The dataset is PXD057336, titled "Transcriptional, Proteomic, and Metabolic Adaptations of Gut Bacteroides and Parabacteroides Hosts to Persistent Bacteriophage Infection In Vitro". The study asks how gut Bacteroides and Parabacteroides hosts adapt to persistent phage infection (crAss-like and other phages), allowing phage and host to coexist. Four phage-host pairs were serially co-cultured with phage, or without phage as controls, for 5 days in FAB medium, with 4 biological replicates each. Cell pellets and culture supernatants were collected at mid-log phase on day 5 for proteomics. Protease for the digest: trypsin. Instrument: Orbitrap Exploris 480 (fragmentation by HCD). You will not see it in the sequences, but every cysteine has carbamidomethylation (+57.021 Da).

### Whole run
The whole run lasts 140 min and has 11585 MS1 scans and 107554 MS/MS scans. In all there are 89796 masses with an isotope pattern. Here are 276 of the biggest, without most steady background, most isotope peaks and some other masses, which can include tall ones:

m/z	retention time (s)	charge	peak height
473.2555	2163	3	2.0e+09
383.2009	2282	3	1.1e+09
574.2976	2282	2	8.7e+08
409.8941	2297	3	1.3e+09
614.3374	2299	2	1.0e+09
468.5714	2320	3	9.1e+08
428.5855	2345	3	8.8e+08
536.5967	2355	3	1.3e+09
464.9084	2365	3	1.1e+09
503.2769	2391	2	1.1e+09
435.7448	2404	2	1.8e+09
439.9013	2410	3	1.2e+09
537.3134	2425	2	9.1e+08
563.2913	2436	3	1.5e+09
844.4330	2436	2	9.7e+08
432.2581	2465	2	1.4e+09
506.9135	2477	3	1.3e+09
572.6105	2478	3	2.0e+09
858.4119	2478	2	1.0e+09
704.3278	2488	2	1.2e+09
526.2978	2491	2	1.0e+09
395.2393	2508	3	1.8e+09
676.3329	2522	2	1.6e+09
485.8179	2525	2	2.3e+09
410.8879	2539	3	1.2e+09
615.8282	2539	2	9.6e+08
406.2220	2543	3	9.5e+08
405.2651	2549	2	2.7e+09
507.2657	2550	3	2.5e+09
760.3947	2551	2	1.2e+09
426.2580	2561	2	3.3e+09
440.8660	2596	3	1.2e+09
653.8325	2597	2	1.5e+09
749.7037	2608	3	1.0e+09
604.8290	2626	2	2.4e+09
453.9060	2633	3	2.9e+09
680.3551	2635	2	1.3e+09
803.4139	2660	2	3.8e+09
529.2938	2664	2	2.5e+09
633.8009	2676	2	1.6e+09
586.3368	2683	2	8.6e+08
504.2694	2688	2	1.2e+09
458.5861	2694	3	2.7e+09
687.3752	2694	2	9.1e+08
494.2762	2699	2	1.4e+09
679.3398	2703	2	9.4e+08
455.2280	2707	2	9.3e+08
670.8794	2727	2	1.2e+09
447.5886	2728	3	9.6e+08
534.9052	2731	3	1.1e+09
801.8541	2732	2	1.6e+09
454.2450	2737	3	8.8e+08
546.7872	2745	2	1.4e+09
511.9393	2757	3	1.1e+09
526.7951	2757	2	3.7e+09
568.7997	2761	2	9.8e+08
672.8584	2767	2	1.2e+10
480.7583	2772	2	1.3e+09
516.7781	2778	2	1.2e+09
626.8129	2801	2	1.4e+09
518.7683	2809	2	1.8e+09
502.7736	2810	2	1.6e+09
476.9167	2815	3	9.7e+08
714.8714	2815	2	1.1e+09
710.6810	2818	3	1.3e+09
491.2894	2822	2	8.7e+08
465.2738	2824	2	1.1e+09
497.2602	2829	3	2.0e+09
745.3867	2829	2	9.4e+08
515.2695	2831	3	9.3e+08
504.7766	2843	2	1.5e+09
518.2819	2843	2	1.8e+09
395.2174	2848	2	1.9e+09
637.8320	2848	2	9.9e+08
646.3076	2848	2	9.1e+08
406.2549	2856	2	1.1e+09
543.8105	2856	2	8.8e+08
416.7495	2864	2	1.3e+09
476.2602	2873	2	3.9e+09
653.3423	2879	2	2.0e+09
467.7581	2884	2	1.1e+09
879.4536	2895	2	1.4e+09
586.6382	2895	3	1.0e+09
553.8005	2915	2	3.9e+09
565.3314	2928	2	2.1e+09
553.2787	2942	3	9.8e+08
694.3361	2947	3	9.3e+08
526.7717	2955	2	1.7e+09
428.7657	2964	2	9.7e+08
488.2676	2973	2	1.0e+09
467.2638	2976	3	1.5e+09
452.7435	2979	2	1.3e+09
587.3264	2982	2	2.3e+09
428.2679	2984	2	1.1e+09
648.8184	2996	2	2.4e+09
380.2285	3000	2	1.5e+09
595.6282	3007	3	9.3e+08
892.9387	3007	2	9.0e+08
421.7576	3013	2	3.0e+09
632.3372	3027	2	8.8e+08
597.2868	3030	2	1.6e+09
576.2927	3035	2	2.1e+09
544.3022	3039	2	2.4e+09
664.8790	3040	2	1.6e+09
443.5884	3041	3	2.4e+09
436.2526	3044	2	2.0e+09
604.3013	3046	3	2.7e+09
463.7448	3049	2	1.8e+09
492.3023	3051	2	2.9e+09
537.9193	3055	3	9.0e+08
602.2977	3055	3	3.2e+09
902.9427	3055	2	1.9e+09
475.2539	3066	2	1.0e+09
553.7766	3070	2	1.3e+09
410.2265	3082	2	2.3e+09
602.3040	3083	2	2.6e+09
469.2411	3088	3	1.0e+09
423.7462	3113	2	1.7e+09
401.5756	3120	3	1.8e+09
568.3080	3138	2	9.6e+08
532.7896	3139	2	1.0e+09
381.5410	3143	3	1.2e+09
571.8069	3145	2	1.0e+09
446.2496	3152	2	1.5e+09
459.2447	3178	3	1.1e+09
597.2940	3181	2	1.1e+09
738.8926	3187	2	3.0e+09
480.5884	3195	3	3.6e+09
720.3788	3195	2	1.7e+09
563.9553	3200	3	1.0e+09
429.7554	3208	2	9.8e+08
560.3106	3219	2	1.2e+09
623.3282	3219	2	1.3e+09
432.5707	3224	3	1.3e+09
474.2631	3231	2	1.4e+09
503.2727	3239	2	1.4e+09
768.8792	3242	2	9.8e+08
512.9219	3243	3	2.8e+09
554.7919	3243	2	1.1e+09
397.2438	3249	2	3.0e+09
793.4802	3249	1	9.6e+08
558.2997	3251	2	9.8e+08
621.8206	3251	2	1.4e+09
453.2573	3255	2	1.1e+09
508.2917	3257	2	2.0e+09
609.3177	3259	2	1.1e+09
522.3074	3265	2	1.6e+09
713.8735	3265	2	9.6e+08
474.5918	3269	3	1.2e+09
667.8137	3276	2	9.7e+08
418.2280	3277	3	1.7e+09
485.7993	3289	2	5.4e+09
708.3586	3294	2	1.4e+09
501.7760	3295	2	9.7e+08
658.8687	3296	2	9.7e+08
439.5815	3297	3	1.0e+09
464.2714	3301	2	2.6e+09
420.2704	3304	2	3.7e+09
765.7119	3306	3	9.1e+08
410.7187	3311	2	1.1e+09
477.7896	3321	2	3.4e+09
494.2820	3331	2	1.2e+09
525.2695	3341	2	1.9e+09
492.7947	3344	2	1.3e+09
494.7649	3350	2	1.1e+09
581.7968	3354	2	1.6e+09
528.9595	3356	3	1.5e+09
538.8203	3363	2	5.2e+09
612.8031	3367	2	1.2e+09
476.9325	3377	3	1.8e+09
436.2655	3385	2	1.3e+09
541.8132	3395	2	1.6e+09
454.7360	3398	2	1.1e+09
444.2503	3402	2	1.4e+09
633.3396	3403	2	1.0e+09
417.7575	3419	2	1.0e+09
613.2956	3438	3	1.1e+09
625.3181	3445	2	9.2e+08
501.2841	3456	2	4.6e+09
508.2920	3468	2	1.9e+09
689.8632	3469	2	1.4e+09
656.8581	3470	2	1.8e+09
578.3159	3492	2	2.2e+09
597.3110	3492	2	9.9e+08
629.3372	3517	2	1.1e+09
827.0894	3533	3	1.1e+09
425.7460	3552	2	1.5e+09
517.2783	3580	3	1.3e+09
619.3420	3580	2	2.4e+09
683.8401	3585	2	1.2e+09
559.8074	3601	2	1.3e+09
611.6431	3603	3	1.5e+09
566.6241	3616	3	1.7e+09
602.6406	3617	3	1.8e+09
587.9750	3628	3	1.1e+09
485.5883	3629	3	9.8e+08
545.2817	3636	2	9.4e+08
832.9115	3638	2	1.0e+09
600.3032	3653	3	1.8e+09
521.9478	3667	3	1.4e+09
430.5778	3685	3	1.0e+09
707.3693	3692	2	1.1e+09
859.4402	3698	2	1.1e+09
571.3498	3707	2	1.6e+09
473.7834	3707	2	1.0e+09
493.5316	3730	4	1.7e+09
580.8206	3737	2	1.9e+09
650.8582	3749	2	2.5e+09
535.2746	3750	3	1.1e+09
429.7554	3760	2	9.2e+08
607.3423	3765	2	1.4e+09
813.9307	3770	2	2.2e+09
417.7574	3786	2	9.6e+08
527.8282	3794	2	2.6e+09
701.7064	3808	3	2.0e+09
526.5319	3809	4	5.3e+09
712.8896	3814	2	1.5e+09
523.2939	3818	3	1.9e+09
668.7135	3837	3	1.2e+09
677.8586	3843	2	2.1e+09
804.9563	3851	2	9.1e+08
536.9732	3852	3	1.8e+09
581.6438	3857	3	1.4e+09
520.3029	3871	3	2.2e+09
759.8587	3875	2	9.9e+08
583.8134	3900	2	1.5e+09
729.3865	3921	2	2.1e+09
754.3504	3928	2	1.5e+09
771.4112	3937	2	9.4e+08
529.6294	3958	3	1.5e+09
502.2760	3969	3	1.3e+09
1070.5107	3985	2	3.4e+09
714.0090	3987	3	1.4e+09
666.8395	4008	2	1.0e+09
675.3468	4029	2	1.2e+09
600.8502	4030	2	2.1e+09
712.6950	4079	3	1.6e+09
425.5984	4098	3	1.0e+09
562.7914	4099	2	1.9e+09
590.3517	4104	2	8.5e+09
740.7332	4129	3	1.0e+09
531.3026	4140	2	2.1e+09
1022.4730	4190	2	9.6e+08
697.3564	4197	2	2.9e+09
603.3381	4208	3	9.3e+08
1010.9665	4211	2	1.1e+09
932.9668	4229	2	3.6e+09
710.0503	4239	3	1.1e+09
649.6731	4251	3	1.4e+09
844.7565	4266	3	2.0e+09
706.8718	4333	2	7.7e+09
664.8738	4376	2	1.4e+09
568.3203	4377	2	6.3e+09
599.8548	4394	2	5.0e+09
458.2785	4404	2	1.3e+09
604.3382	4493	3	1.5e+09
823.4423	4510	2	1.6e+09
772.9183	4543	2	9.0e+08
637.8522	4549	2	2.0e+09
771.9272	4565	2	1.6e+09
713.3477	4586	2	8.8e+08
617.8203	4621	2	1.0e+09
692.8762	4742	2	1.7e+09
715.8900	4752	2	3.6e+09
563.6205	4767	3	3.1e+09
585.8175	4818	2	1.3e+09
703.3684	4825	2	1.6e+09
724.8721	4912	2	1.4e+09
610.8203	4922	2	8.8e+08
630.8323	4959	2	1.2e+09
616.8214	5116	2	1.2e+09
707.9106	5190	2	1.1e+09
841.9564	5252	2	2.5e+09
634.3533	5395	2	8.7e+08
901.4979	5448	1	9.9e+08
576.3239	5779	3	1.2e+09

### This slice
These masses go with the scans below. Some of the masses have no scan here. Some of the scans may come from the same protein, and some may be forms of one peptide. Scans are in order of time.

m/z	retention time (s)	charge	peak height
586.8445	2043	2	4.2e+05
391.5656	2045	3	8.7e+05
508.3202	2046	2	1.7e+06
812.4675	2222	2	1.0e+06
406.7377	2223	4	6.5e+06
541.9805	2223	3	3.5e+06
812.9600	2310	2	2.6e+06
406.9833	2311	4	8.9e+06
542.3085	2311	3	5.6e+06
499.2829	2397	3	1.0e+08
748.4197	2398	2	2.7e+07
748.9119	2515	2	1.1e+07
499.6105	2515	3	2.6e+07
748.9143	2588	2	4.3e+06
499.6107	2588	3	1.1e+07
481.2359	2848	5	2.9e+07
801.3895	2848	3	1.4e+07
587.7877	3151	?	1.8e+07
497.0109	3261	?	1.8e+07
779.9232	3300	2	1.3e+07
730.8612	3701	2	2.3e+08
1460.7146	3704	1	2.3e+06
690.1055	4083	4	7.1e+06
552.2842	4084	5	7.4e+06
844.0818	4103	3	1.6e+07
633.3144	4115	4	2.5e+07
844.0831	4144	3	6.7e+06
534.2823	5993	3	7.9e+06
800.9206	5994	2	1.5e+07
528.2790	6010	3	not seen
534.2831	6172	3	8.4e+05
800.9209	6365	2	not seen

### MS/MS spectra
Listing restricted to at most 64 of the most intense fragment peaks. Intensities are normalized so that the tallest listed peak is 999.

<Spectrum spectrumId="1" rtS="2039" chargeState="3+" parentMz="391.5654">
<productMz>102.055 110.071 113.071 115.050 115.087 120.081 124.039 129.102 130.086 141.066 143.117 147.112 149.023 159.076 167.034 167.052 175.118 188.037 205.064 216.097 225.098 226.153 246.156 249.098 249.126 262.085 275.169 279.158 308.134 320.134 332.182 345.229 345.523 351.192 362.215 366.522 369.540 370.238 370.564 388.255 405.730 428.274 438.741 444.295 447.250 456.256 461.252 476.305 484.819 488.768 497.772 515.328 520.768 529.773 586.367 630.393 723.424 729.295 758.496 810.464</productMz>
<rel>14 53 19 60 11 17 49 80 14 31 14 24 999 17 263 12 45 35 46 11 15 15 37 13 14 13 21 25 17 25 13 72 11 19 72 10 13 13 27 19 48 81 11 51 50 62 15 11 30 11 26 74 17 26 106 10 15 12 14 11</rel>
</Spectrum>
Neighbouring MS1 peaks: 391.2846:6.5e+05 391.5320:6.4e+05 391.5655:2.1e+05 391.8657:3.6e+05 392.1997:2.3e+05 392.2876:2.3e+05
Suggested sequence: GM[Oxidation]LPKNKLGAK, 0.90
From: Large ribosomal subunit protein uL13 (rplM, A0A3E4I2M4, Bacteroides intestinalis)
Peak assignments: 129.102 is y1-H2O | 130.086 is y1-NH3 | 141.066 is b2-CH4SO | 147.112 is y1 | 205.064 is b2 | 275.169 is y3 | 388.255 is y4 | 428.274 is y8++ | 476.305 is y9-NH3++ | 484.819 is y9++ | 630.393 is y6
Likely interfering peptide: GGM[Oxidation]TSHAAVVAR/3 at m/z 391.53, with 115.050 is b2 | 175.118 is y1 | 246.156 is y2 | 262.085 is b3 | 444.295 is y4 | 515.328 is y5 | 586.367 is y6 | 723.424 is y7 | 729.295 is b8

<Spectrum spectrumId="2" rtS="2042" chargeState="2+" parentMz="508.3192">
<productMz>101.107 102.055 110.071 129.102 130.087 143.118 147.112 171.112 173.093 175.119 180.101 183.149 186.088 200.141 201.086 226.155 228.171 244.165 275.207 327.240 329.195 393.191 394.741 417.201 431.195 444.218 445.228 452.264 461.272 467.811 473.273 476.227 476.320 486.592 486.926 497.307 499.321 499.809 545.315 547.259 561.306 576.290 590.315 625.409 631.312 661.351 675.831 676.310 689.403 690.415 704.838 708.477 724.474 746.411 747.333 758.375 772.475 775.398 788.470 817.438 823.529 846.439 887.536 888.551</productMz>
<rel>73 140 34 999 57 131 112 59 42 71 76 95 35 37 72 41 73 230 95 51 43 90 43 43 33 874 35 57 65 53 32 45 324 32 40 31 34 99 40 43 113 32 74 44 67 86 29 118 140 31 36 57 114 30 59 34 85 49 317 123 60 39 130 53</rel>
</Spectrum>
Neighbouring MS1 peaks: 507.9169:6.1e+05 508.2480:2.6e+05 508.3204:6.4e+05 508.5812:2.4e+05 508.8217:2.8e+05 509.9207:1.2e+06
Suggested sequence: KVVKGM[Oxidation]LPK, 0.99
From: Large ribosomal subunit protein uL13 (rplM, A0A3E4I2M4, Bacteroides intestinalis)
Peak assignments: 101.107 is a1 | 129.102 is y1-H2O | 130.087 is y1-NH3 | 147.112 is y1 | 226.155 is y2-H2O | 228.171 is b2 | 244.165 is y2 | 327.240 is b3 | 394.741 is y7++ | 476.320 is prec-CH4SO++ | 497.307 is y5-CH4SO | 499.321 is prec-H2O++ | 499.809 is prec-NH3++ | 561.306 is y5 | 689.403 is y6 | 708.477 is b7-CH4SO | 724.474 is y7-CH4SO | 772.475 is b7 | 788.470 is y7 | 887.536 is y8

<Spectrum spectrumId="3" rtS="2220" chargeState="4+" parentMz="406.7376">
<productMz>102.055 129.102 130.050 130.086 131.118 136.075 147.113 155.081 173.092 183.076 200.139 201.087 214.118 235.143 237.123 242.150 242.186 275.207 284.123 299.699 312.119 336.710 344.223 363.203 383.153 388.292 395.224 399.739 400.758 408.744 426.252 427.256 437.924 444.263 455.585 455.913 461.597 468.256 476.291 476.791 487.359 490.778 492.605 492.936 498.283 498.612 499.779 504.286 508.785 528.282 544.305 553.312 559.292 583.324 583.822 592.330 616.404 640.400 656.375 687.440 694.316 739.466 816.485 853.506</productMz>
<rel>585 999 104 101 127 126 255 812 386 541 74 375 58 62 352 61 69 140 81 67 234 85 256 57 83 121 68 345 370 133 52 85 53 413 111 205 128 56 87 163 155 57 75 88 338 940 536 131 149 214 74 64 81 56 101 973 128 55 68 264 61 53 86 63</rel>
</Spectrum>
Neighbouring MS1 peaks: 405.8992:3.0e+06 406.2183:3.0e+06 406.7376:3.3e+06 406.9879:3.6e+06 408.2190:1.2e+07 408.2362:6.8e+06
Suggested sequence: LQAKPNGDDRLLRK, 0.90
From: Large ribosomal subunit protein uL13 (rplM, A0A3E4I2M4, Bacteroides intestinalis)
Peak assignments: 129.102 is y1-H2O | 130.086 is y1-NH3 | 147.113 is y1 | 200.139 is y3-NH3++ | 242.150 is b2 | 395.224 is y10+++ | 400.758 is y6++ | 437.924 is y11+++ | 461.597 is y12+++ | 504.286 is y13+++ | 583.324 is y10-H2O++ | 583.822 is y10-NH3++ | 592.330 is y10++ | 656.375 is y11++
Likely interfering peptide: EAEAEAEVIKK/3 at m/z 406.22, with 201.087 is b2 | 275.207 is y2 | 388.292 is y3 | 487.359 is y4 | 616.404 is y5 | 687.440 is y6 | 816.485 is y7

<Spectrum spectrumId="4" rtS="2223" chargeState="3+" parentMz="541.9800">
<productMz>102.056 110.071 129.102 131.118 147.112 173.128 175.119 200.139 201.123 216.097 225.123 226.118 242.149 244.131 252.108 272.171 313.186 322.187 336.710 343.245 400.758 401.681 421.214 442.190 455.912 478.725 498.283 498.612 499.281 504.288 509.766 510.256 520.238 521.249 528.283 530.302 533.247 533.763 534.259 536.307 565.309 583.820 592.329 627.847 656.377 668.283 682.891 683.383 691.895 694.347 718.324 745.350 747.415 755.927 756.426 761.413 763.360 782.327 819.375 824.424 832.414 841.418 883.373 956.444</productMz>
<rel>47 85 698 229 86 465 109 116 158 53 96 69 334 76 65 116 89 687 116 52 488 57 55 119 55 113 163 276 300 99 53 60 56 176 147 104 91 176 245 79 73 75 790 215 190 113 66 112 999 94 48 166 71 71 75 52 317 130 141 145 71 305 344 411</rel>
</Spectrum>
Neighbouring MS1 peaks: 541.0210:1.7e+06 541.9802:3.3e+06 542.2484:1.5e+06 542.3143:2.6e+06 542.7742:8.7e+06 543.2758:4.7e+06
Same neutral mass as scan 3, at another charge and at about the same time. Recurring here: that scan's b2, y1, y6++, y10++, y11++ and y13+++.
Suggested sequence: LQAKPNGDDRLLRK, 0.99
From: Large ribosomal subunit protein uL13 (rplM, A0A3E4I2M4, Bacteroides intestinalis)
Peak assignments: 129.102 is y1-H2O | 147.112 is y1 | 200.139 is y3-NH3++ | 225.123 is b2-NH3 | 242.149 is b2 | 313.186 is b3 | 343.245 is y5++ | 400.758 is y6++ | 504.288 is y13+++ | 536.307 is prec-NH3+++ | 583.820 is y10-NH3++ | 592.329 is y10++ | 656.377 is y11++ | 682.891 is y12-H2O++ | 683.383 is y12-NH3++ | 691.895 is y12++ | 747.415 is y13-NH3++ | 755.927 is y13++ | 756.426 is y13++ M+1 | 824.424 is b8
Likely interfering peptide: KDFEKDFR/2 at m/z 542.78, with 175.119 is y1 | 244.131 is b2 | 322.187 is y2 | 520.238 is b4 | 565.309 is y4 | 694.347 is y5 | 763.360 is b6 | 841.418 is y6 | 956.444 is y7

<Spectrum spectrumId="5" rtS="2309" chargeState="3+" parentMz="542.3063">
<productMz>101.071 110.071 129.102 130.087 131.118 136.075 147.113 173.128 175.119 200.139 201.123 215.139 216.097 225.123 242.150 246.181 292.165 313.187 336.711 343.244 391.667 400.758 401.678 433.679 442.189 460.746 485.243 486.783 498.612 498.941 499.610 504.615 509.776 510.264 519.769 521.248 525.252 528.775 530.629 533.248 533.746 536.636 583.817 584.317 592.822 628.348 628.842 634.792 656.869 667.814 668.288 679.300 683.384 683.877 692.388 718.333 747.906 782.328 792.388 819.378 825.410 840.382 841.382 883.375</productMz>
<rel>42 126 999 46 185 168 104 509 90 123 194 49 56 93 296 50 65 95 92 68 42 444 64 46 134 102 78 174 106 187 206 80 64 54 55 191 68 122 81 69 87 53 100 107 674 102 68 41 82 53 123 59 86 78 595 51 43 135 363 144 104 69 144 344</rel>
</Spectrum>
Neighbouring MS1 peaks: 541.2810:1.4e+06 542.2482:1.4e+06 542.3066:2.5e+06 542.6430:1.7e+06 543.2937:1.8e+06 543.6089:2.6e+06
Against scan 3, this peptide measures about 0.98 Da heavier. Shared peaks include scan 3's b2, y1 and y6++. Shifted by that mass, divided by the ion's charge: that scan's y10++ to 592.822, y11++ to 656.869, y13+++ to 504.615.
Suggested sequence: LQAKPN[Deamidated]GDDRLLRK, 0.98
From: Large ribosomal subunit protein uL13 (rplM, A0A3E4I2M4, Bacteroides intestinalis)
Peak assignments: 101.071 is imm Q | 129.102 is y1-H2O | 130.087 is y1-NH3 | 147.113 is y1 | 200.139 is y3-NH3++ | 225.123 is b2-NH3 | 242.150 is b2 | 313.187 is b3 | 343.244 is y5++ | 400.758 is y6++ | 486.783 is y8++ | 504.615 is y13+++ | 536.636 is prec-NH3+++ | 583.817 is y10-H2O++ | 584.317 is y10-H2O++ M+1 | 592.822 is y10++ | 656.869 is y11++ | 683.384 is y12-H2O++ | 683.877 is y12-NH3++ | 692.388 is y12++ | 747.906 is y13-NH3++ | 825.410 is b8

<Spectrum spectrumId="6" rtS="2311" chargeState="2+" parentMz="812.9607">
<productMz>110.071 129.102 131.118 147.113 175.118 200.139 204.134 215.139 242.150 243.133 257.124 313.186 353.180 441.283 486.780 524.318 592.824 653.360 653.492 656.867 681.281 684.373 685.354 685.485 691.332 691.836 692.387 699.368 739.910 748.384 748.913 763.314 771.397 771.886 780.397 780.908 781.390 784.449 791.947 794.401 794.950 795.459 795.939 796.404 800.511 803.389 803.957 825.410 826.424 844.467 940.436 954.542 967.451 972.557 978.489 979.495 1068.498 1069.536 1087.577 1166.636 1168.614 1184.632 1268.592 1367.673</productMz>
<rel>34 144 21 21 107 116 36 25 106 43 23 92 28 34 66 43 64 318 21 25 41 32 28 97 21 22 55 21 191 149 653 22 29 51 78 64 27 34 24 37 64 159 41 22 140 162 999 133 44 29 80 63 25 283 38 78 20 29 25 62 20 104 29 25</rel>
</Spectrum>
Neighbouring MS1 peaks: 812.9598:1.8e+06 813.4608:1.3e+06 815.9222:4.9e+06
Same neutral mass as scan 5, at another charge and at about the same time. The peaks in common include scan 5's b2, b3, b8, y1, y8++, y10++, y11++ and y12++.
Suggested sequence: LQAKPN[Deamidated]GDDRLLRK, 0.99
From: Large ribosomal subunit protein uL13 (rplM, A0A3E4I2M4, Bacteroides intestinalis)
Peak assignments: 129.102 is y1-H2O | 147.113 is y1 | 200.139 is internal AK | 242.150 is b2 | 313.186 is b3 | 441.283 is b4 | 486.780 is y8++ | 592.824 is y10++ | 653.360 is b6 | 656.867 is y11++ | 685.485 is y5 | 692.387 is y12++ | 739.910 is b13++ | 800.511 is y6 | 803.957 is prec-H2O++ | 825.410 is b8 | 940.436 is b9 | 954.542 is y8-H2O | 972.557 is y8 | 1087.577 is y9 | 1166.636 is y10-H2O | 1184.632 is y10

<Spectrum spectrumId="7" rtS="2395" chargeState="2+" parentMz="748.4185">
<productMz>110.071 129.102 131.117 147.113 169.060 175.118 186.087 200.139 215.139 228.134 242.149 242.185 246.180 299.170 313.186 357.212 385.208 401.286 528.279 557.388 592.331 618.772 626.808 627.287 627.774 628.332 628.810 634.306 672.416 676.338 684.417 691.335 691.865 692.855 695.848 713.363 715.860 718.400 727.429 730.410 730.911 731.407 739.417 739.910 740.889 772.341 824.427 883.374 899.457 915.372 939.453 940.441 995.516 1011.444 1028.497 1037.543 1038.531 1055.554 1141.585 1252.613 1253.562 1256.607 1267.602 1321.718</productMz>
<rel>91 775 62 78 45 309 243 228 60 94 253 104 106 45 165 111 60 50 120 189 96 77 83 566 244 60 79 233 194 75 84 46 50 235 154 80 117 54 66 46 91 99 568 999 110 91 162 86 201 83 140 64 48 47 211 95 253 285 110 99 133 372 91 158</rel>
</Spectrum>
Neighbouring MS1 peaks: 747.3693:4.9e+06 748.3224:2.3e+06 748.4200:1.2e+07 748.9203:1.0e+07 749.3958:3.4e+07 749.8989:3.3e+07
Relative to scan 4, the neutral mass is about 128.10 Da lighter. The peaks in common include that scan's b2, b3 and b8. Shifted by that mass, divided by the ion's charge: that scan's y10++ to 528.279 (y9++ here), y11++ to 592.331 (y10++ here).
Suggested sequence: LQAKPNGDDRLLR, 0.99
From: Large ribosomal subunit protein uL13 (rplM, A0A3E4I2M4, Bacteroides intestinalis)
Peak assignments: 175.118 is y1 | 242.149 is b2 | 313.186 is b3 | 401.286 is y3 | 528.279 is y9++ | 557.388 is y4 | 592.331 is y10++ | 672.416 is y5 | 739.417 is prec-H2O++ | 739.910 is prec-NH3++ | 824.427 is b8 | 939.453 is b9 | 1037.543 is y9-H2O | 1038.531 is y9-NH3 | 1055.554 is y9 | 1321.718 is b12
Likely interfering peptide: IKDIESVTNHDVK/2 at m/z 749.40, with 147.113 is y1 | 242.185 is b2 | 246.180 is y2 | 357.212 is b3 | 899.457 is y8 | 1028.497 is y9 | 1141.585 is y10 | 1252.613 is b11 | 1256.607 is y11

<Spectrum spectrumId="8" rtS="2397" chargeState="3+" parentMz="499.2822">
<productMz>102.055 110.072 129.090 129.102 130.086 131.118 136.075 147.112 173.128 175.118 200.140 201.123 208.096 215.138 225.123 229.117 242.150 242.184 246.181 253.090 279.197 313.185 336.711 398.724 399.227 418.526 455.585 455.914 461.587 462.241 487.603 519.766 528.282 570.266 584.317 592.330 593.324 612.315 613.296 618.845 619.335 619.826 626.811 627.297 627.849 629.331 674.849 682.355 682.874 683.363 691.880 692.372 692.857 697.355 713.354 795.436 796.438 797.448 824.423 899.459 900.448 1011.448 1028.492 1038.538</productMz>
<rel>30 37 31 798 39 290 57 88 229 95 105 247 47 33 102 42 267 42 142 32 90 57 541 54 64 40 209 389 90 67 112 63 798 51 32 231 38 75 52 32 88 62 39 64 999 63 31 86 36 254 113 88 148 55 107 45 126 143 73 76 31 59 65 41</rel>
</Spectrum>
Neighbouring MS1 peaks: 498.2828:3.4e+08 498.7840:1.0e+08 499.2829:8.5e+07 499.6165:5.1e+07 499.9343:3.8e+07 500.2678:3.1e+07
The same neutral mass as scan 7, in a different charge state and at about the same time. Recurring here: that scan's b2, b3, b8, y1, y9++ and y10++.
Suggested sequence: LQAKPNGDDRLLR, 0.99
From: Large ribosomal subunit protein uL13 (rplM, A0A3E4I2M4, Bacteroides intestinalis)
Peak assignments: 175.118 is y1 | 200.140 is internal AK | 225.123 is b2-NH3 | 242.150 is b2 | 279.197 is y4++ | 313.185 is b3 | 336.711 is y5++ | 461.587 is y12+++ | 519.766 is y9-NH3++ | 528.282 is y9++ | 592.330 is y10++ | 618.845 is y11-H2O++ | 619.335 is y11-NH3++ | 627.849 is y11++ | 682.874 is y12-H2O++ | 683.363 is y12-NH3++ | 691.880 is y12++ | 692.372 is b7-NH3 | 824.423 is b8 | 1038.538 is y9-NH3

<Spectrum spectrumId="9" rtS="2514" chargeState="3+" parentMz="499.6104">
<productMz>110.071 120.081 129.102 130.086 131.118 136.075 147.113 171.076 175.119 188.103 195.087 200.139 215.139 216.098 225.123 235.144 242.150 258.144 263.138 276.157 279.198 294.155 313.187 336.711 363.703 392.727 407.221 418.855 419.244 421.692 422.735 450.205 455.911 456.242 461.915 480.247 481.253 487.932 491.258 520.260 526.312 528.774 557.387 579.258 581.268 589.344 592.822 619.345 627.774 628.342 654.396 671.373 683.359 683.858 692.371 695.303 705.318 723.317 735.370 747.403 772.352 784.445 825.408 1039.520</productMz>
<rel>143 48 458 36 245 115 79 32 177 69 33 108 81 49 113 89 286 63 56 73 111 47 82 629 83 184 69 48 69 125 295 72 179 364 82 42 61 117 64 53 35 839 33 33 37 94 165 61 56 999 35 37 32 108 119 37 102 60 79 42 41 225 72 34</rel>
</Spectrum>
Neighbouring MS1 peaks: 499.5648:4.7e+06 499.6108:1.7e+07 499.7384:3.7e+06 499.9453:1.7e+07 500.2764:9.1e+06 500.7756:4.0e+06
Relative to scan 8, the neutral mass is about 0.98 Da heavier. Recurring here: scan 8's b2, b3, y1, y4++ and y5++. Moved by the same mass, divided by the ion's charge: that scan's b8 to 825.408, y9++ to 528.774, y10++ to 592.822, y11++ to 628.342, y12++ to 692.371.
Suggested sequence: LQAKPN[Deamidated]GDDRLLR, 0.98
From: Large ribosomal subunit protein uL13 (rplM, A0A3E4I2M4, Bacteroides intestinalis)
Peak assignments: 175.119 is y1 | 200.139 is internal AK | 225.123 is b2-NH3 | 242.150 is b2 | 279.198 is y4++ | 313.187 is b3 | 336.711 is y5++ | 422.735 is y7++ | 461.915 is y12+++ | 480.247 is y8++ | 520.260 is y9-NH3++ | 528.774 is y9++ | 557.387 is y4 | 592.822 is y10++ | 628.342 is y11++ | 683.359 is y12-H2O++ | 683.858 is y12-NH3++ | 692.371 is y12++ | 825.408 is b8 | 1039.520 is y9-NH3

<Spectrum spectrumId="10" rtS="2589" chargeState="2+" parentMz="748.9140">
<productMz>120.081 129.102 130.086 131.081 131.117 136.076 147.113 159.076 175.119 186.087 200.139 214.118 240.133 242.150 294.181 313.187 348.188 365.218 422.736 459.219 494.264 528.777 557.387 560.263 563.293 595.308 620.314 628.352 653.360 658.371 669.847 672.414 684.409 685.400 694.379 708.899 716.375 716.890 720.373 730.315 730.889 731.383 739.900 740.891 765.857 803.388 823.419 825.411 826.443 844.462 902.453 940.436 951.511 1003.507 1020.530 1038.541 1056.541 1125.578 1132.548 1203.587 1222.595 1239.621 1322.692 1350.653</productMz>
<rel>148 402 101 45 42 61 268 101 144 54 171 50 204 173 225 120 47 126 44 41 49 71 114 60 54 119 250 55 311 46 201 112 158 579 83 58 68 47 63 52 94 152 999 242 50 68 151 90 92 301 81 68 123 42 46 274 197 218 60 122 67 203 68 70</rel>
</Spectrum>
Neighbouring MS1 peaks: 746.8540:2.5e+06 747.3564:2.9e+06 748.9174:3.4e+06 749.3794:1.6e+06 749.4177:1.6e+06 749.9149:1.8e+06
Same neutral mass as scan 9, at another charge. Recurring here: that scan's b2, b3, b8, y1, y4, y7++ and y9++.
Suggested sequence: LQAKPN[Deamidated]GDDRLLR, 0.99
From: Large ribosomal subunit protein uL13 (rplM, A0A3E4I2M4, Bacteroides intestinalis)
Peak assignments: 175.119 is y1 | 242.150 is b2 | 313.187 is b3 | 422.736 is y7++ | 528.777 is y9++ | 557.387 is y4 | 653.360 is b6 | 672.414 is y5 | 739.900 is prec-H2O++ | 825.411 is b8 | 844.462 is y7 | 940.436 is b9 | 1038.541 is y9-H2O | 1056.541 is y9

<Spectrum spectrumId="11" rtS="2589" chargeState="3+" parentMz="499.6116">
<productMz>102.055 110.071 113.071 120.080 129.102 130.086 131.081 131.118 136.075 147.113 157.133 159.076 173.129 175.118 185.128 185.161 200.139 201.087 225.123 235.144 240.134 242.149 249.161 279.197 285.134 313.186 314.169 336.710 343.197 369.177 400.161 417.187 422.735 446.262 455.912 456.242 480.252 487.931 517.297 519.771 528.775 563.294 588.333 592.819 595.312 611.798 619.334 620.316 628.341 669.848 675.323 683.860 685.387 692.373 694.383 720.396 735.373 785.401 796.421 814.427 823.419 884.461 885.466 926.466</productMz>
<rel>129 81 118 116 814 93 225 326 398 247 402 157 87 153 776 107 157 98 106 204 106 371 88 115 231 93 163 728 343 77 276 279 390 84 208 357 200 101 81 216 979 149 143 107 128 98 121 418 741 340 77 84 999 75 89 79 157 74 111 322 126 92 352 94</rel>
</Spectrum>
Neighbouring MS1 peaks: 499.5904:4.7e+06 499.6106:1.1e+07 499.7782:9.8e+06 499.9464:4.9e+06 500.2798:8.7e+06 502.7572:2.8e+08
The same neutral mass as scan 10, at another charge and at about the same time. The peaks in common include that scan's b2, b3, y1, y7++ and y9++.
Suggested sequence: LQAKPN[Deamidated]GDDRLLR, 0.99
From: Large ribosomal subunit protein uL13 (rplM, A0A3E4I2M4, Bacteroides intestinalis)
Peak assignments: 175.118 is y1 | 225.123 is b2-NH3 | 242.149 is b2 | 279.197 is y4++ | 313.186 is b3 | 336.710 is y5++ | 422.735 is y7++ | 480.252 is y8++ | 519.771 is y9-H2O++ | 528.775 is y9++ | 592.819 is y10++ | 619.334 is y11-H2O++ | 628.341 is y11++ | 683.860 is y12-NH3++ | 692.373 is y12++

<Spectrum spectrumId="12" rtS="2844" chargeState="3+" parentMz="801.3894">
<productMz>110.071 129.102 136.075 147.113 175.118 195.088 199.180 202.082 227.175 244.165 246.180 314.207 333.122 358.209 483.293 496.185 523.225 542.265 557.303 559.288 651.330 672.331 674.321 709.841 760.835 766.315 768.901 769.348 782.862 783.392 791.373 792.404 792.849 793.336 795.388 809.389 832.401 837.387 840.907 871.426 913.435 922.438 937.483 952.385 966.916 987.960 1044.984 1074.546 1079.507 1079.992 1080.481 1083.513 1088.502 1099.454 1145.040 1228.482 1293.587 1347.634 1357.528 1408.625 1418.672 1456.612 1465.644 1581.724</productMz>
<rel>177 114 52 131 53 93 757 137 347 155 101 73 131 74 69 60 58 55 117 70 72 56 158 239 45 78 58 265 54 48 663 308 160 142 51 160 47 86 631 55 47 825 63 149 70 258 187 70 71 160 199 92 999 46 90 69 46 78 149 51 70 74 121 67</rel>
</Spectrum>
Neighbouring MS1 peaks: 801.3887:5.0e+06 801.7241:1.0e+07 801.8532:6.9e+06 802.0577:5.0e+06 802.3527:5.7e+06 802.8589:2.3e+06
Suggested sequence: LLSNMYVYAGSEHKHDAQNPK, 0.99
From: Large ribosomal subunit protein uL13 (rplM, A0A3E4I2M4, Bacteroides intestinalis)
Peak assignments: 110.071 is imm H | 129.102 is y1-H2O | 136.075 is imm Y | 147.113 is y1 | 199.180 is a2 | 202.082 is internal SN | 227.175 is b2 | 244.165 is y2 | 314.207 is b3 | 333.122 is internal SNM | 358.209 is y3 | 496.185 is internal SNMY | 542.265 is b5-NH3 | 557.303 is y5 | 559.288 is b5 | 672.331 is y6 | 674.321 is y12++ | 709.841 is y13++ | 782.862 is y14-NH3++ | 791.373 is y14++ | 795.388 is prec-H2O+++ | 809.389 is y7 | 832.401 is y15-NH3++ | 840.907 is y15++ | 913.435 is y16-H2O++ | 922.438 is y16++ | 937.483 is y8 | 987.960 is y17++ | 1044.984 is y18++ | 1074.546 is y9 | 1079.992 is b19++ | 1088.502 is y19++ | 1145.040 is y20++ | 1347.634 is y12 | 1418.672 is y13 | 1581.724 is y14
Likely interfering peptide: HGDNVQDADFEEVK/2 at m/z 801.85, with 195.088 is b2 | 246.180 is y2 | 523.225 is b5 | 651.330 is y5 | 766.315 is b7 | 1080.481 is y9 | 1228.482 is b11 | 1293.587 is y11 | 1357.528 is b12 | 1408.625 is y12 | 1465.644 is y13

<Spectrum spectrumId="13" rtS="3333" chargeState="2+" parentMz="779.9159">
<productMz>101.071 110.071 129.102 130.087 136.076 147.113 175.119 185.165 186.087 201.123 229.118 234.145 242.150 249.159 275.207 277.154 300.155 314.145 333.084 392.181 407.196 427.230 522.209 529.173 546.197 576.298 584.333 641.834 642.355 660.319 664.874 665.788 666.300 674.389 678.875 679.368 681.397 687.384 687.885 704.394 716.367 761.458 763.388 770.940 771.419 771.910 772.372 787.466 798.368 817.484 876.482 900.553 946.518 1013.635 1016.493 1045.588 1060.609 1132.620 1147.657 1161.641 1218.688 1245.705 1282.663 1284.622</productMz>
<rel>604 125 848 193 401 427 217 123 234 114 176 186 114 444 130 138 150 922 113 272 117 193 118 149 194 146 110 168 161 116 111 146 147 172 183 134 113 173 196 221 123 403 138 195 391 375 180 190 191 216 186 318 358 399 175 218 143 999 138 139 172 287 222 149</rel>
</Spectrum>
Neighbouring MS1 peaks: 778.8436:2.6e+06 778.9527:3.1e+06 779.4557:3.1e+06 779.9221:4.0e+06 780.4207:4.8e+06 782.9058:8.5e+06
Suggested sequence: CGDNVIIINADKVK, 0.90; or YIDYKDPEFLKK, 0.05
From: Large ribosomal subunit protein uL13 (rplM, A0A3E4I2M4, Bacteroides intestinalis)
Peak assignments (best match): 129.102 is y1-H2O | 130.087 is y1-NH3 | 147.113 is y1 | 333.084 is b3 | 529.173 is b5-NH3 | 546.197 is b5 | 674.389 is y6 | 772.372 is b7 | 787.466 is y7 | 900.553 is y8 | 1013.635 is y9

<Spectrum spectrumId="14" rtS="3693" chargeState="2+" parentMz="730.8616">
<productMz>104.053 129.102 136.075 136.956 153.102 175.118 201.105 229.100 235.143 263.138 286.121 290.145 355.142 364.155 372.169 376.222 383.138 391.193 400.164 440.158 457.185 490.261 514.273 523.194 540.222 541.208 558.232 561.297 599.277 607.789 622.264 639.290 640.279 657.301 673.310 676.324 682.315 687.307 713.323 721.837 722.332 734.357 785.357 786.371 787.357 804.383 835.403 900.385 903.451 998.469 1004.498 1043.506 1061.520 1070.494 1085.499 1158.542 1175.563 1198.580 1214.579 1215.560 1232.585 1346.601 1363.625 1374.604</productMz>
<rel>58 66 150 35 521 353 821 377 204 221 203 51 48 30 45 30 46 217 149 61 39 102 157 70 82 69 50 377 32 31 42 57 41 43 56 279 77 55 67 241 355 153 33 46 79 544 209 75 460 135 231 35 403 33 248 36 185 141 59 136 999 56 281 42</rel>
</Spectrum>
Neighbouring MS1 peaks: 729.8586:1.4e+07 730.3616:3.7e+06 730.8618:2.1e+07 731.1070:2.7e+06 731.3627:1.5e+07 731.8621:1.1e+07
Suggested sequence: VYLSYTGYPGGQR, 0.99
From: Large ribosomal subunit protein uL13 (rplM, A0A3E4I2M4, Bacteroides intestinalis)
Peak assignments: 136.075 is imm Y | 175.118 is y1 | 235.143 is a2 | 263.138 is b2 | 376.222 is b3 | 514.273 is y5 | 734.357 is y7 | 835.403 is y8 | 998.469 is y9 | 1085.499 is y10 | 1158.542 is b11 | 1198.580 is y11

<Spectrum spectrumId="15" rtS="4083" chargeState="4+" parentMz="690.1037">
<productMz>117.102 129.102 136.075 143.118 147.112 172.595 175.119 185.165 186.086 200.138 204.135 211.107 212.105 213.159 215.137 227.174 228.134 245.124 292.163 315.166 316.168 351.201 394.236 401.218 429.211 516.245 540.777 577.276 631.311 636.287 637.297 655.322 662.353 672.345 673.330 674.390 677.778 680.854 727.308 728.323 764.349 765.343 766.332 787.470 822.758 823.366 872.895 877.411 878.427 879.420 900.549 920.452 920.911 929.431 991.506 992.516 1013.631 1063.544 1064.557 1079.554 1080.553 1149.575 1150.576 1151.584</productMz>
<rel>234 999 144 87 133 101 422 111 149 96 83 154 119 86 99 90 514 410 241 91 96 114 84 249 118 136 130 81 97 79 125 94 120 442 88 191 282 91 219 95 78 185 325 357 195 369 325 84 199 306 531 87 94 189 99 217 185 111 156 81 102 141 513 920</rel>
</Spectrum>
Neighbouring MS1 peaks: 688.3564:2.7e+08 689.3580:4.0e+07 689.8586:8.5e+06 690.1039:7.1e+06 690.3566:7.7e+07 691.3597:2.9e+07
Against scan 13, the neutral mass is about 1198.57 Da heavier. Shared peaks include scan 13's y1, y6, y7, y8 and y9.
Suggested sequence: YKPNFTPHVDCGDNVIIINADKVK, 0.90
From: Large ribosomal subunit protein uL13 (rplM, A0A3E4I2M4, Bacteroides intestinalis)
Peak assignments: 129.102 is y1-H2O | 136.075 is imm Y | 147.112 is y1 | 292.163 is b2 | 315.166 is internal ADK | 394.236 is y7++ | 429.211 is internal NADK | 674.390 is y6 | 766.332 is b13++ | 787.470 is y7 | 822.758 is y22+++ | 823.366 is b14++ | 872.895 is b15++ | 900.549 is y8 | 920.911 is b16-NH3++ | 929.431 is b16++ | 1013.631 is y9

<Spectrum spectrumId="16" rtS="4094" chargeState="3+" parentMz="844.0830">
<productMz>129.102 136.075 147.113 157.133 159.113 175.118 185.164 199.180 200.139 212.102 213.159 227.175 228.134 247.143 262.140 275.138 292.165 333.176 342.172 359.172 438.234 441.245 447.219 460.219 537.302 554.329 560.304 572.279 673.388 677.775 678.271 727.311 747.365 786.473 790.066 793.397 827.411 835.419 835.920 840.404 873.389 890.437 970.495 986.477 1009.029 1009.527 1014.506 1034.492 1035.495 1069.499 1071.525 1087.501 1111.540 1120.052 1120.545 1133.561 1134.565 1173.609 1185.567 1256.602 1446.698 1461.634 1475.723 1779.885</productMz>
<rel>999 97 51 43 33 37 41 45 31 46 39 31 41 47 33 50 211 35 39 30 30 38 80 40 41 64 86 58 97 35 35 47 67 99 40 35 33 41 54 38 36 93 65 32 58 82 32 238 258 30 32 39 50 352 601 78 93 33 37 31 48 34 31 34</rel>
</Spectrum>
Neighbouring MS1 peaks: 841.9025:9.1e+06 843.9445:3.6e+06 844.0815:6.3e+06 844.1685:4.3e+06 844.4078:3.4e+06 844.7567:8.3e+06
Relative to scan 15, this peptide measures about 227.16 Da lighter. The peaks in common include that scan's b2 and y1. Shifted by that mass: that scan's y6 to 447.219 (y4 here), y7 to 560.304 (y5 here), y8 to 673.388 (y6 here), y9 to 786.473 (y7 here).
Suggested sequence: YKPNFTPHVDCGDNVIIINADK, 0.99
From: Large ribosomal subunit protein uL13 (rplM, A0A3E4I2M4, Bacteroides intestinalis)
Peak assignments: 129.102 is y1-H2O | 136.075 is imm Y | 147.113 is y1 | 262.140 is y2 | 275.138 is b2-NH3 | 292.165 is b2 | 333.176 is y3 | 359.172 is internal PNF | 447.219 is y4 | 460.219 is internal PNFT | 560.304 is y5 | 673.388 is y6 | 786.473 is y7 | 890.437 is y16++ | 1014.506 is y18++ | 1071.525 is y19++ | 1111.540 is y20-NH3++ | 1120.052 is y20++ | 1120.545 is y20++ M+1 | 1446.698 is y13 | 1779.885 is y16

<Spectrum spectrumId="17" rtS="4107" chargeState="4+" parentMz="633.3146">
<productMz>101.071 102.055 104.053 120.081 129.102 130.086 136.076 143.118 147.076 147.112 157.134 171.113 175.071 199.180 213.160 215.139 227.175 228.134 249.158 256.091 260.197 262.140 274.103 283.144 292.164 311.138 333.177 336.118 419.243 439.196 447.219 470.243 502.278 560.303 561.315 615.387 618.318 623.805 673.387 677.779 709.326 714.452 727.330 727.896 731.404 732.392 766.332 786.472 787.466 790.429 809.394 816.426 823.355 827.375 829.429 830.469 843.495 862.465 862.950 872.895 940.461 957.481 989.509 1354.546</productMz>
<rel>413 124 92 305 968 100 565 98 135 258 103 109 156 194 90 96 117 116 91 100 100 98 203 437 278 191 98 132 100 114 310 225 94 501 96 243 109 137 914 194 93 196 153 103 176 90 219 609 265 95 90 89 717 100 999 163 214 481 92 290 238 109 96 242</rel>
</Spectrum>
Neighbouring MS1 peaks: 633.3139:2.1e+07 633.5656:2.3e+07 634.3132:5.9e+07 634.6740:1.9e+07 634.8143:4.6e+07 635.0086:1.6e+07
The same neutral mass as scan 16, in a different charge state and at about the same time. Recurring here: that scan's b2, y1, y2, y3, y4, y5, y6 and y7.
Suggested sequence: YKPNFTPHVDCGDNVIIINADK, 0.90
From: Large ribosomal subunit protein uL13 (rplM, A0A3E4I2M4, Bacteroides intestinalis)
Peak assignments: 120.081 is imm F | 129.102 is y1-H2O | 130.086 is y1-NH3 | 136.076 is imm Y | 147.112 is y1 | 262.140 is y2 | 292.164 is b2 | 333.177 is y3 | 447.219 is y4 | 560.303 is y5 | 673.387 is y6 | 766.332 is b13++ | 786.472 is y7 | 823.355 is b14++ | 872.895 is b15++

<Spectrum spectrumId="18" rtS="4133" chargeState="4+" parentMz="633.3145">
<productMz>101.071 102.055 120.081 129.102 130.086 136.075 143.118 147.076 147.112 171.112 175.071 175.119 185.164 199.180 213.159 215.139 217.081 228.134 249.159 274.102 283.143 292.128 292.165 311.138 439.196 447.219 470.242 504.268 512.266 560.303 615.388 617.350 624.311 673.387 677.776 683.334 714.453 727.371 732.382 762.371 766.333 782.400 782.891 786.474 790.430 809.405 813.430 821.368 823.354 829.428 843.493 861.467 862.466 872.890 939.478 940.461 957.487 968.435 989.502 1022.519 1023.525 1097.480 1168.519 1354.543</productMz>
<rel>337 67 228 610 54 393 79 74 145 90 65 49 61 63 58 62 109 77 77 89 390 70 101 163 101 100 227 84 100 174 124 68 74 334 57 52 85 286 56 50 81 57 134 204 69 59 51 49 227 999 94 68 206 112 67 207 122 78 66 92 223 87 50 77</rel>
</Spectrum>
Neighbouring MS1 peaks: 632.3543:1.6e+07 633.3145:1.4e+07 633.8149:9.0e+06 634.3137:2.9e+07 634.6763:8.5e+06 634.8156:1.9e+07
The same precursor as scan 17 and at about the same time. The peaks in common include scan 17's b13++, b14++, b15++, y1, y4, y5, y6 and y7.
Suggested sequence: YKPNFTPHVDCGDNVIIINADK, 0.90
From: Large ribosomal subunit protein uL13 (rplM, A0A3E4I2M4, Bacteroides intestinalis)
Peak assignments: 120.081 is imm F | 129.102 is y1-H2O | 130.086 is y1-NH3 | 136.075 is imm Y | 147.112 is y1 | 292.165 is b2 | 447.219 is y4 | 560.303 is y5 | 673.387 is y6 | 766.333 is b13++ | 786.474 is y7 | 823.354 is b14++ | 872.890 is b15++
Likely interfering peptide: FYQPDIDIEK/2 at m/z 634.31, with 311.138 is b2 | 439.196 is b3 | 504.268 is y4 | 617.350 is y5 | 829.428 is y7 | 957.487 is y8

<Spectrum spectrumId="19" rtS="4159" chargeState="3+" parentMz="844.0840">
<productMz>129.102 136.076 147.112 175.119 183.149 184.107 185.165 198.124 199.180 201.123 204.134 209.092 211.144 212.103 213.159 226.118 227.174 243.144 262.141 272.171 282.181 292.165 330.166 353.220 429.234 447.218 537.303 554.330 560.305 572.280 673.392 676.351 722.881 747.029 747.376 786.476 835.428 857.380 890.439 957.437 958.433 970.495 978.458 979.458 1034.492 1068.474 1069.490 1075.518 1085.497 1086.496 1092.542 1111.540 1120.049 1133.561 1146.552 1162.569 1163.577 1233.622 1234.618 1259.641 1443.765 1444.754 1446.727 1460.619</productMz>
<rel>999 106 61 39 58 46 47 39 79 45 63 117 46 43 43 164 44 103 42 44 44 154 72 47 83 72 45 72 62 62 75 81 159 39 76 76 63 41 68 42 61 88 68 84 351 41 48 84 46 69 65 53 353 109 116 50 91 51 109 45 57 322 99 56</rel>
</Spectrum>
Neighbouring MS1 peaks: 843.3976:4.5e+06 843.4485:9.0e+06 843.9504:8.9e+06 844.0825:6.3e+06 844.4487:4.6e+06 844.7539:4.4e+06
The same neutral mass as scan 17, at another charge. The peaks in common include scan 17's b2, y1, y2, y4, y5, y6 and y7.
Suggested sequence: YKPNFTPHVDCGDNVIIINADK, 0.90
From: Large ribosomal subunit protein uL13 (rplM, A0A3E4I2M4, Bacteroides intestinalis)
Peak assignments: 129.102 is y1-H2O | 136.076 is imm Y | 147.112 is y1 | 262.141 is y2 | 292.165 is b2 | 447.218 is y4 | 560.305 is y5 | 673.392 is y6 | 747.029 is y20+++ | 786.476 is y7 | 890.439 is y16++ | 1111.540 is y20-NH3++ | 1120.049 is y20++

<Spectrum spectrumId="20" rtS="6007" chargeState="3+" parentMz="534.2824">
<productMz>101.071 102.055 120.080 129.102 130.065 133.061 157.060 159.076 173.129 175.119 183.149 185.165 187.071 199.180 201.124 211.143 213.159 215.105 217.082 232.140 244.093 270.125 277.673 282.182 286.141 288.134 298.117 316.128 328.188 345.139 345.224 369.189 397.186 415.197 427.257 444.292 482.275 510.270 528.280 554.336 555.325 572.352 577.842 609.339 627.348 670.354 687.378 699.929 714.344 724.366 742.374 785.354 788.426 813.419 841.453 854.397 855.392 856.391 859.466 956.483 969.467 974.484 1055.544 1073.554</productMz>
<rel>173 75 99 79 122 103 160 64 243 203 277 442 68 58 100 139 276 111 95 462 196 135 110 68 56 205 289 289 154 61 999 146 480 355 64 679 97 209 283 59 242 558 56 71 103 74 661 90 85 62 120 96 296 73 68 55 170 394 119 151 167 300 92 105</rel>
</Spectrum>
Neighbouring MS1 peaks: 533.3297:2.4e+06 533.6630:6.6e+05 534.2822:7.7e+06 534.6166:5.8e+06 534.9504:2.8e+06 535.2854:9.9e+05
Suggested sequence: EWVIVDATDQVLGR, 0.99
From: Large ribosomal subunit protein uL13 (rplM, A0A3E4I2M4, Bacteroides intestinalis)
Peak assignments: 101.071 is imm Q | 102.055 is a1 | 159.076 is internal DA-CO | 175.119 is y1 | 185.165 is internal VI-CO | 187.071 is internal DA | 213.159 is internal VI | 217.082 is internal TD | 232.140 is y2 | 244.093 is internal DQ | 286.141 is internal VDA | 288.134 is a2 | 298.117 is b2-H2O | 316.128 is b2 | 328.188 is internal IVD | 345.139 is internal TDQ | 345.224 is y3 | 397.186 is b3-H2O | 415.197 is b3 | 427.257 is internal VIVD | 444.292 is y4 | 510.270 is b4-H2O | 528.280 is b4 | 555.325 is y5-NH3 | 572.352 is y5 | 609.339 is b5-H2O | 627.348 is b5 | 670.354 is y6-NH3 | 687.378 is y6 | 724.366 is b6-H2O | 742.374 is b6 | 788.426 is y7 | 813.419 is b7 | 841.453 is y8-H2O | 859.466 is y8 | 956.483 is y9-H2O | 974.484 is y9 | 1055.544 is y10-H2O | 1073.554 is y10

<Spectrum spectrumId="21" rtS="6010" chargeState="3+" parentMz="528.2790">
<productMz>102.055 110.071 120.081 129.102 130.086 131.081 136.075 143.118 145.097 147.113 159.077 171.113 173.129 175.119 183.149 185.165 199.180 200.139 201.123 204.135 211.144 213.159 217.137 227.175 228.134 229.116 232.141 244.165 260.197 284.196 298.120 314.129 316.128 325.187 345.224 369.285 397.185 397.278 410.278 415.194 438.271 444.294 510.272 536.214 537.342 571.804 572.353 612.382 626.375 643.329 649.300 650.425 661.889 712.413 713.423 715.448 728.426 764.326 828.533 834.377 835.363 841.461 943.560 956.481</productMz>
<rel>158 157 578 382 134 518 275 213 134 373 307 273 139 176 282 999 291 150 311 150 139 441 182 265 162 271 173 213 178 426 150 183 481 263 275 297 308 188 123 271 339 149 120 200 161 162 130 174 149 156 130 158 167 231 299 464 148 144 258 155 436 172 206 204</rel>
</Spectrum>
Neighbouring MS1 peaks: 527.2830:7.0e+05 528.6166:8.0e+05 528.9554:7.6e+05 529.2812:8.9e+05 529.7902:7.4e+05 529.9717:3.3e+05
Suggested sequence: EWVIVDAT[Dehydrated]DQVLGR, 0.40; or EWVIVDATD[Dehydrated]QVLGR, 0.35; or EWVIVD[Dehydrated]ATDQVLGR, 0.10
From: Large ribosomal subunit protein uL13 (rplM, A0A3E4I2M4, Bacteroides intestinalis)
Peak assignments (best match): 102.055 is a1 | 175.119 is y1 | 232.141 is y2 | 298.120 is b2-H2O | 316.128 is b2 | 345.224 is y3 | 397.185 is b3-H2O | 415.194 is b3 | 444.294 is y4 | 510.272 is b4-H2O | 572.353 is y5 | 841.461 is y8 | 956.481 is y9

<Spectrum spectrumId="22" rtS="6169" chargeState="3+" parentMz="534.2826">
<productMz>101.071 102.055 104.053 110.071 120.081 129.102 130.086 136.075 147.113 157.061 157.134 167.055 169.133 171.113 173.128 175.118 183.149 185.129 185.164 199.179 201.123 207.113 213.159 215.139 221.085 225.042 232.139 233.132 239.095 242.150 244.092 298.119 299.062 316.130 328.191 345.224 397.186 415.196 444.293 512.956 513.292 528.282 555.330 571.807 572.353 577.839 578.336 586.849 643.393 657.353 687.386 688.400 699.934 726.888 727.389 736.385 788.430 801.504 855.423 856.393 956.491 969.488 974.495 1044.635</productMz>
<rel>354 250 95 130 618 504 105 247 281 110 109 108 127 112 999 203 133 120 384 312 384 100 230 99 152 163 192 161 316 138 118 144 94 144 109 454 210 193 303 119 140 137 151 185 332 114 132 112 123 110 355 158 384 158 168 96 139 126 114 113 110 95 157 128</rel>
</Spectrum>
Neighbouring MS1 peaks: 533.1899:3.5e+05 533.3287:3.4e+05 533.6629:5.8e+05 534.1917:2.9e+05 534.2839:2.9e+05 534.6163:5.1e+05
The same precursor as scan 20, but 3 min later. Shared peaks include scan 20's y1, y2, y3, y4, y5, y6, y7 and y9.
Suggested sequence: EWVIVDATDQVLGR, 0.99
From: Large ribosomal subunit protein uL13 (rplM, A0A3E4I2M4, Bacteroides intestinalis)
Peak assignments: 101.071 is imm Q | 102.055 is a1 | 175.118 is y1 | 232.139 is y2 | 298.119 is b2-H2O | 316.130 is b2 | 345.224 is y3 | 397.186 is b3-H2O | 415.196 is b3 | 444.293 is y4 | 528.282 is b4 | 555.330 is y5-NH3 | 572.353 is y5 | 687.386 is y6 | 727.389 is y13-H2O++ | 736.385 is y13++ | 788.430 is y7 | 956.491 is y9-H2O | 974.495 is y9

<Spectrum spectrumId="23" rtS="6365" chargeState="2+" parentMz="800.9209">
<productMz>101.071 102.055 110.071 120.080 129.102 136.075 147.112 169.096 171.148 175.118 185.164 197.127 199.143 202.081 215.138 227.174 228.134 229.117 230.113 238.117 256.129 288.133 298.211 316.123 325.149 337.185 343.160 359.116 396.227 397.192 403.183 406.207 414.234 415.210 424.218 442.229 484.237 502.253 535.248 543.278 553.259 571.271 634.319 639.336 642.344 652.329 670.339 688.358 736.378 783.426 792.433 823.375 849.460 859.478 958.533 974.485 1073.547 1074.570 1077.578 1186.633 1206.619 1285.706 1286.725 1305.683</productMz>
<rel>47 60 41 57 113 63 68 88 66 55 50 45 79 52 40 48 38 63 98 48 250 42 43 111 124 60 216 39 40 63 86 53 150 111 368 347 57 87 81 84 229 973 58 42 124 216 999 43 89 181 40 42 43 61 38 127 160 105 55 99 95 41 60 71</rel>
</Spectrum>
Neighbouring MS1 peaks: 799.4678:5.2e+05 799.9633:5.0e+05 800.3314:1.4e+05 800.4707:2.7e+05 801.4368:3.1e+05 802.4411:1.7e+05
The same neutral mass as scan 22, at another charge, but 3 min later. Shared peaks include scan 22's b2, y1 and y9.
Suggested sequence: EWVIVDATDQVLGR, 0.90
From: Large ribosomal subunit protein uL13 (rplM, A0A3E4I2M4, Bacteroides intestinalis)
Peak assignments: 101.071 is imm Q | 102.055 is a1 | 175.118 is y1 | 288.133 is a2 | 316.123 is b2 | 343.160 is internal DQV | 397.192 is b3-H2O | 670.339 is y6-NH3 | 974.485 is y9 | 1073.547 is y10 | 1186.633 is y11 | 1285.706 is y12

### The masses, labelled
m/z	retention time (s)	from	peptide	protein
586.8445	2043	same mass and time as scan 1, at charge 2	GM[Oxidation]LPKNKLGAK	rplM
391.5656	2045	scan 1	GM[Oxidation]LPKNKLGAK	rplM
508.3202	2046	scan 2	KVVKGM[Oxidation]LPK	rplM
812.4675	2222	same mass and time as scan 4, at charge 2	LQAKPNGDDRLLRK	rplM
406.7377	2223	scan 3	LQAKPNGDDRLLRK	rplM
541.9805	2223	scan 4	LQAKPNGDDRLLRK	rplM
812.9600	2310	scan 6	LQAKPN[Deamidated]GDDRLLRK	rplM
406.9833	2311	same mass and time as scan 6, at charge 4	LQAKPN[Deamidated]GDDRLLRK	rplM
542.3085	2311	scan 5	LQAKPN[Deamidated]GDDRLLRK	rplM
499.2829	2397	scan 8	LQAKPNGDDRLLR	rplM
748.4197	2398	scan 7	LQAKPNGDDRLLR	rplM
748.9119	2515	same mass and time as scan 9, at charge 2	LQAKPN[Deamidated]GDDRLLR	rplM
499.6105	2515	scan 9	LQAKPN[Deamidated]GDDRLLR	rplM
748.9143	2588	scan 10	LQAKPN[Deamidated]GDDRLLR	rplM
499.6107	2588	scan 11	LQAKPN[Deamidated]GDDRLLR	rplM
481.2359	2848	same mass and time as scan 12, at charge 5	LLSNMYVYAGSEHKHDAQNPK	rplM
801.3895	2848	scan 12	LLSNMYVYAGSEHKHDAQNPK	rplM
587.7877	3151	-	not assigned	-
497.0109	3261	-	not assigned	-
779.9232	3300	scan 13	CGDNVIIINADKVK	rplM
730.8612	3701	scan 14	VYLSYTGYPGGQR	rplM
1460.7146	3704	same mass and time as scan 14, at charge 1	VYLSYTGYPGGQR	rplM
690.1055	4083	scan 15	YKPNFTPHVDCGDNVIIINADKVK	rplM
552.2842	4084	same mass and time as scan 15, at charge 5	YKPNFTPHVDCGDNVIIINADKVK	rplM
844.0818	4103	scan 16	YKPNFTPHVDCGDNVIIINADK	rplM
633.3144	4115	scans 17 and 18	YKPNFTPHVDCGDNVIIINADK	rplM
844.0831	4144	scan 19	YKPNFTPHVDCGDNVIIINADK	rplM
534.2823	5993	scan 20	EWVIVDATDQVLGR	rplM
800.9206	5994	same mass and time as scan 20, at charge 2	EWVIVDATDQVLGR	rplM
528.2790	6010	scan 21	EWVIVDAT[Dehydrated]DQVLGR (site uncertain)	rplM
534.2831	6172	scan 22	EWVIVDATDQVLGR	rplM
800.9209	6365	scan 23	EWVIVDATDQVLGR	rplM

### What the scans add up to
- Scans 1, 2, 3, 4, 5, 6, 7, 8, 9, 10, 11, 12, 13, 14, 15, 16, 17, 18, 19, 20, 21, 22 and 23: 10 peptides of Large ribosomal subunit protein uL13 (rplM, A0A3E4I2M4, Bacteroides intestinalis). These scans cover residues 19-32, 45-68, 78-90 and 97-145 of its 153 residues.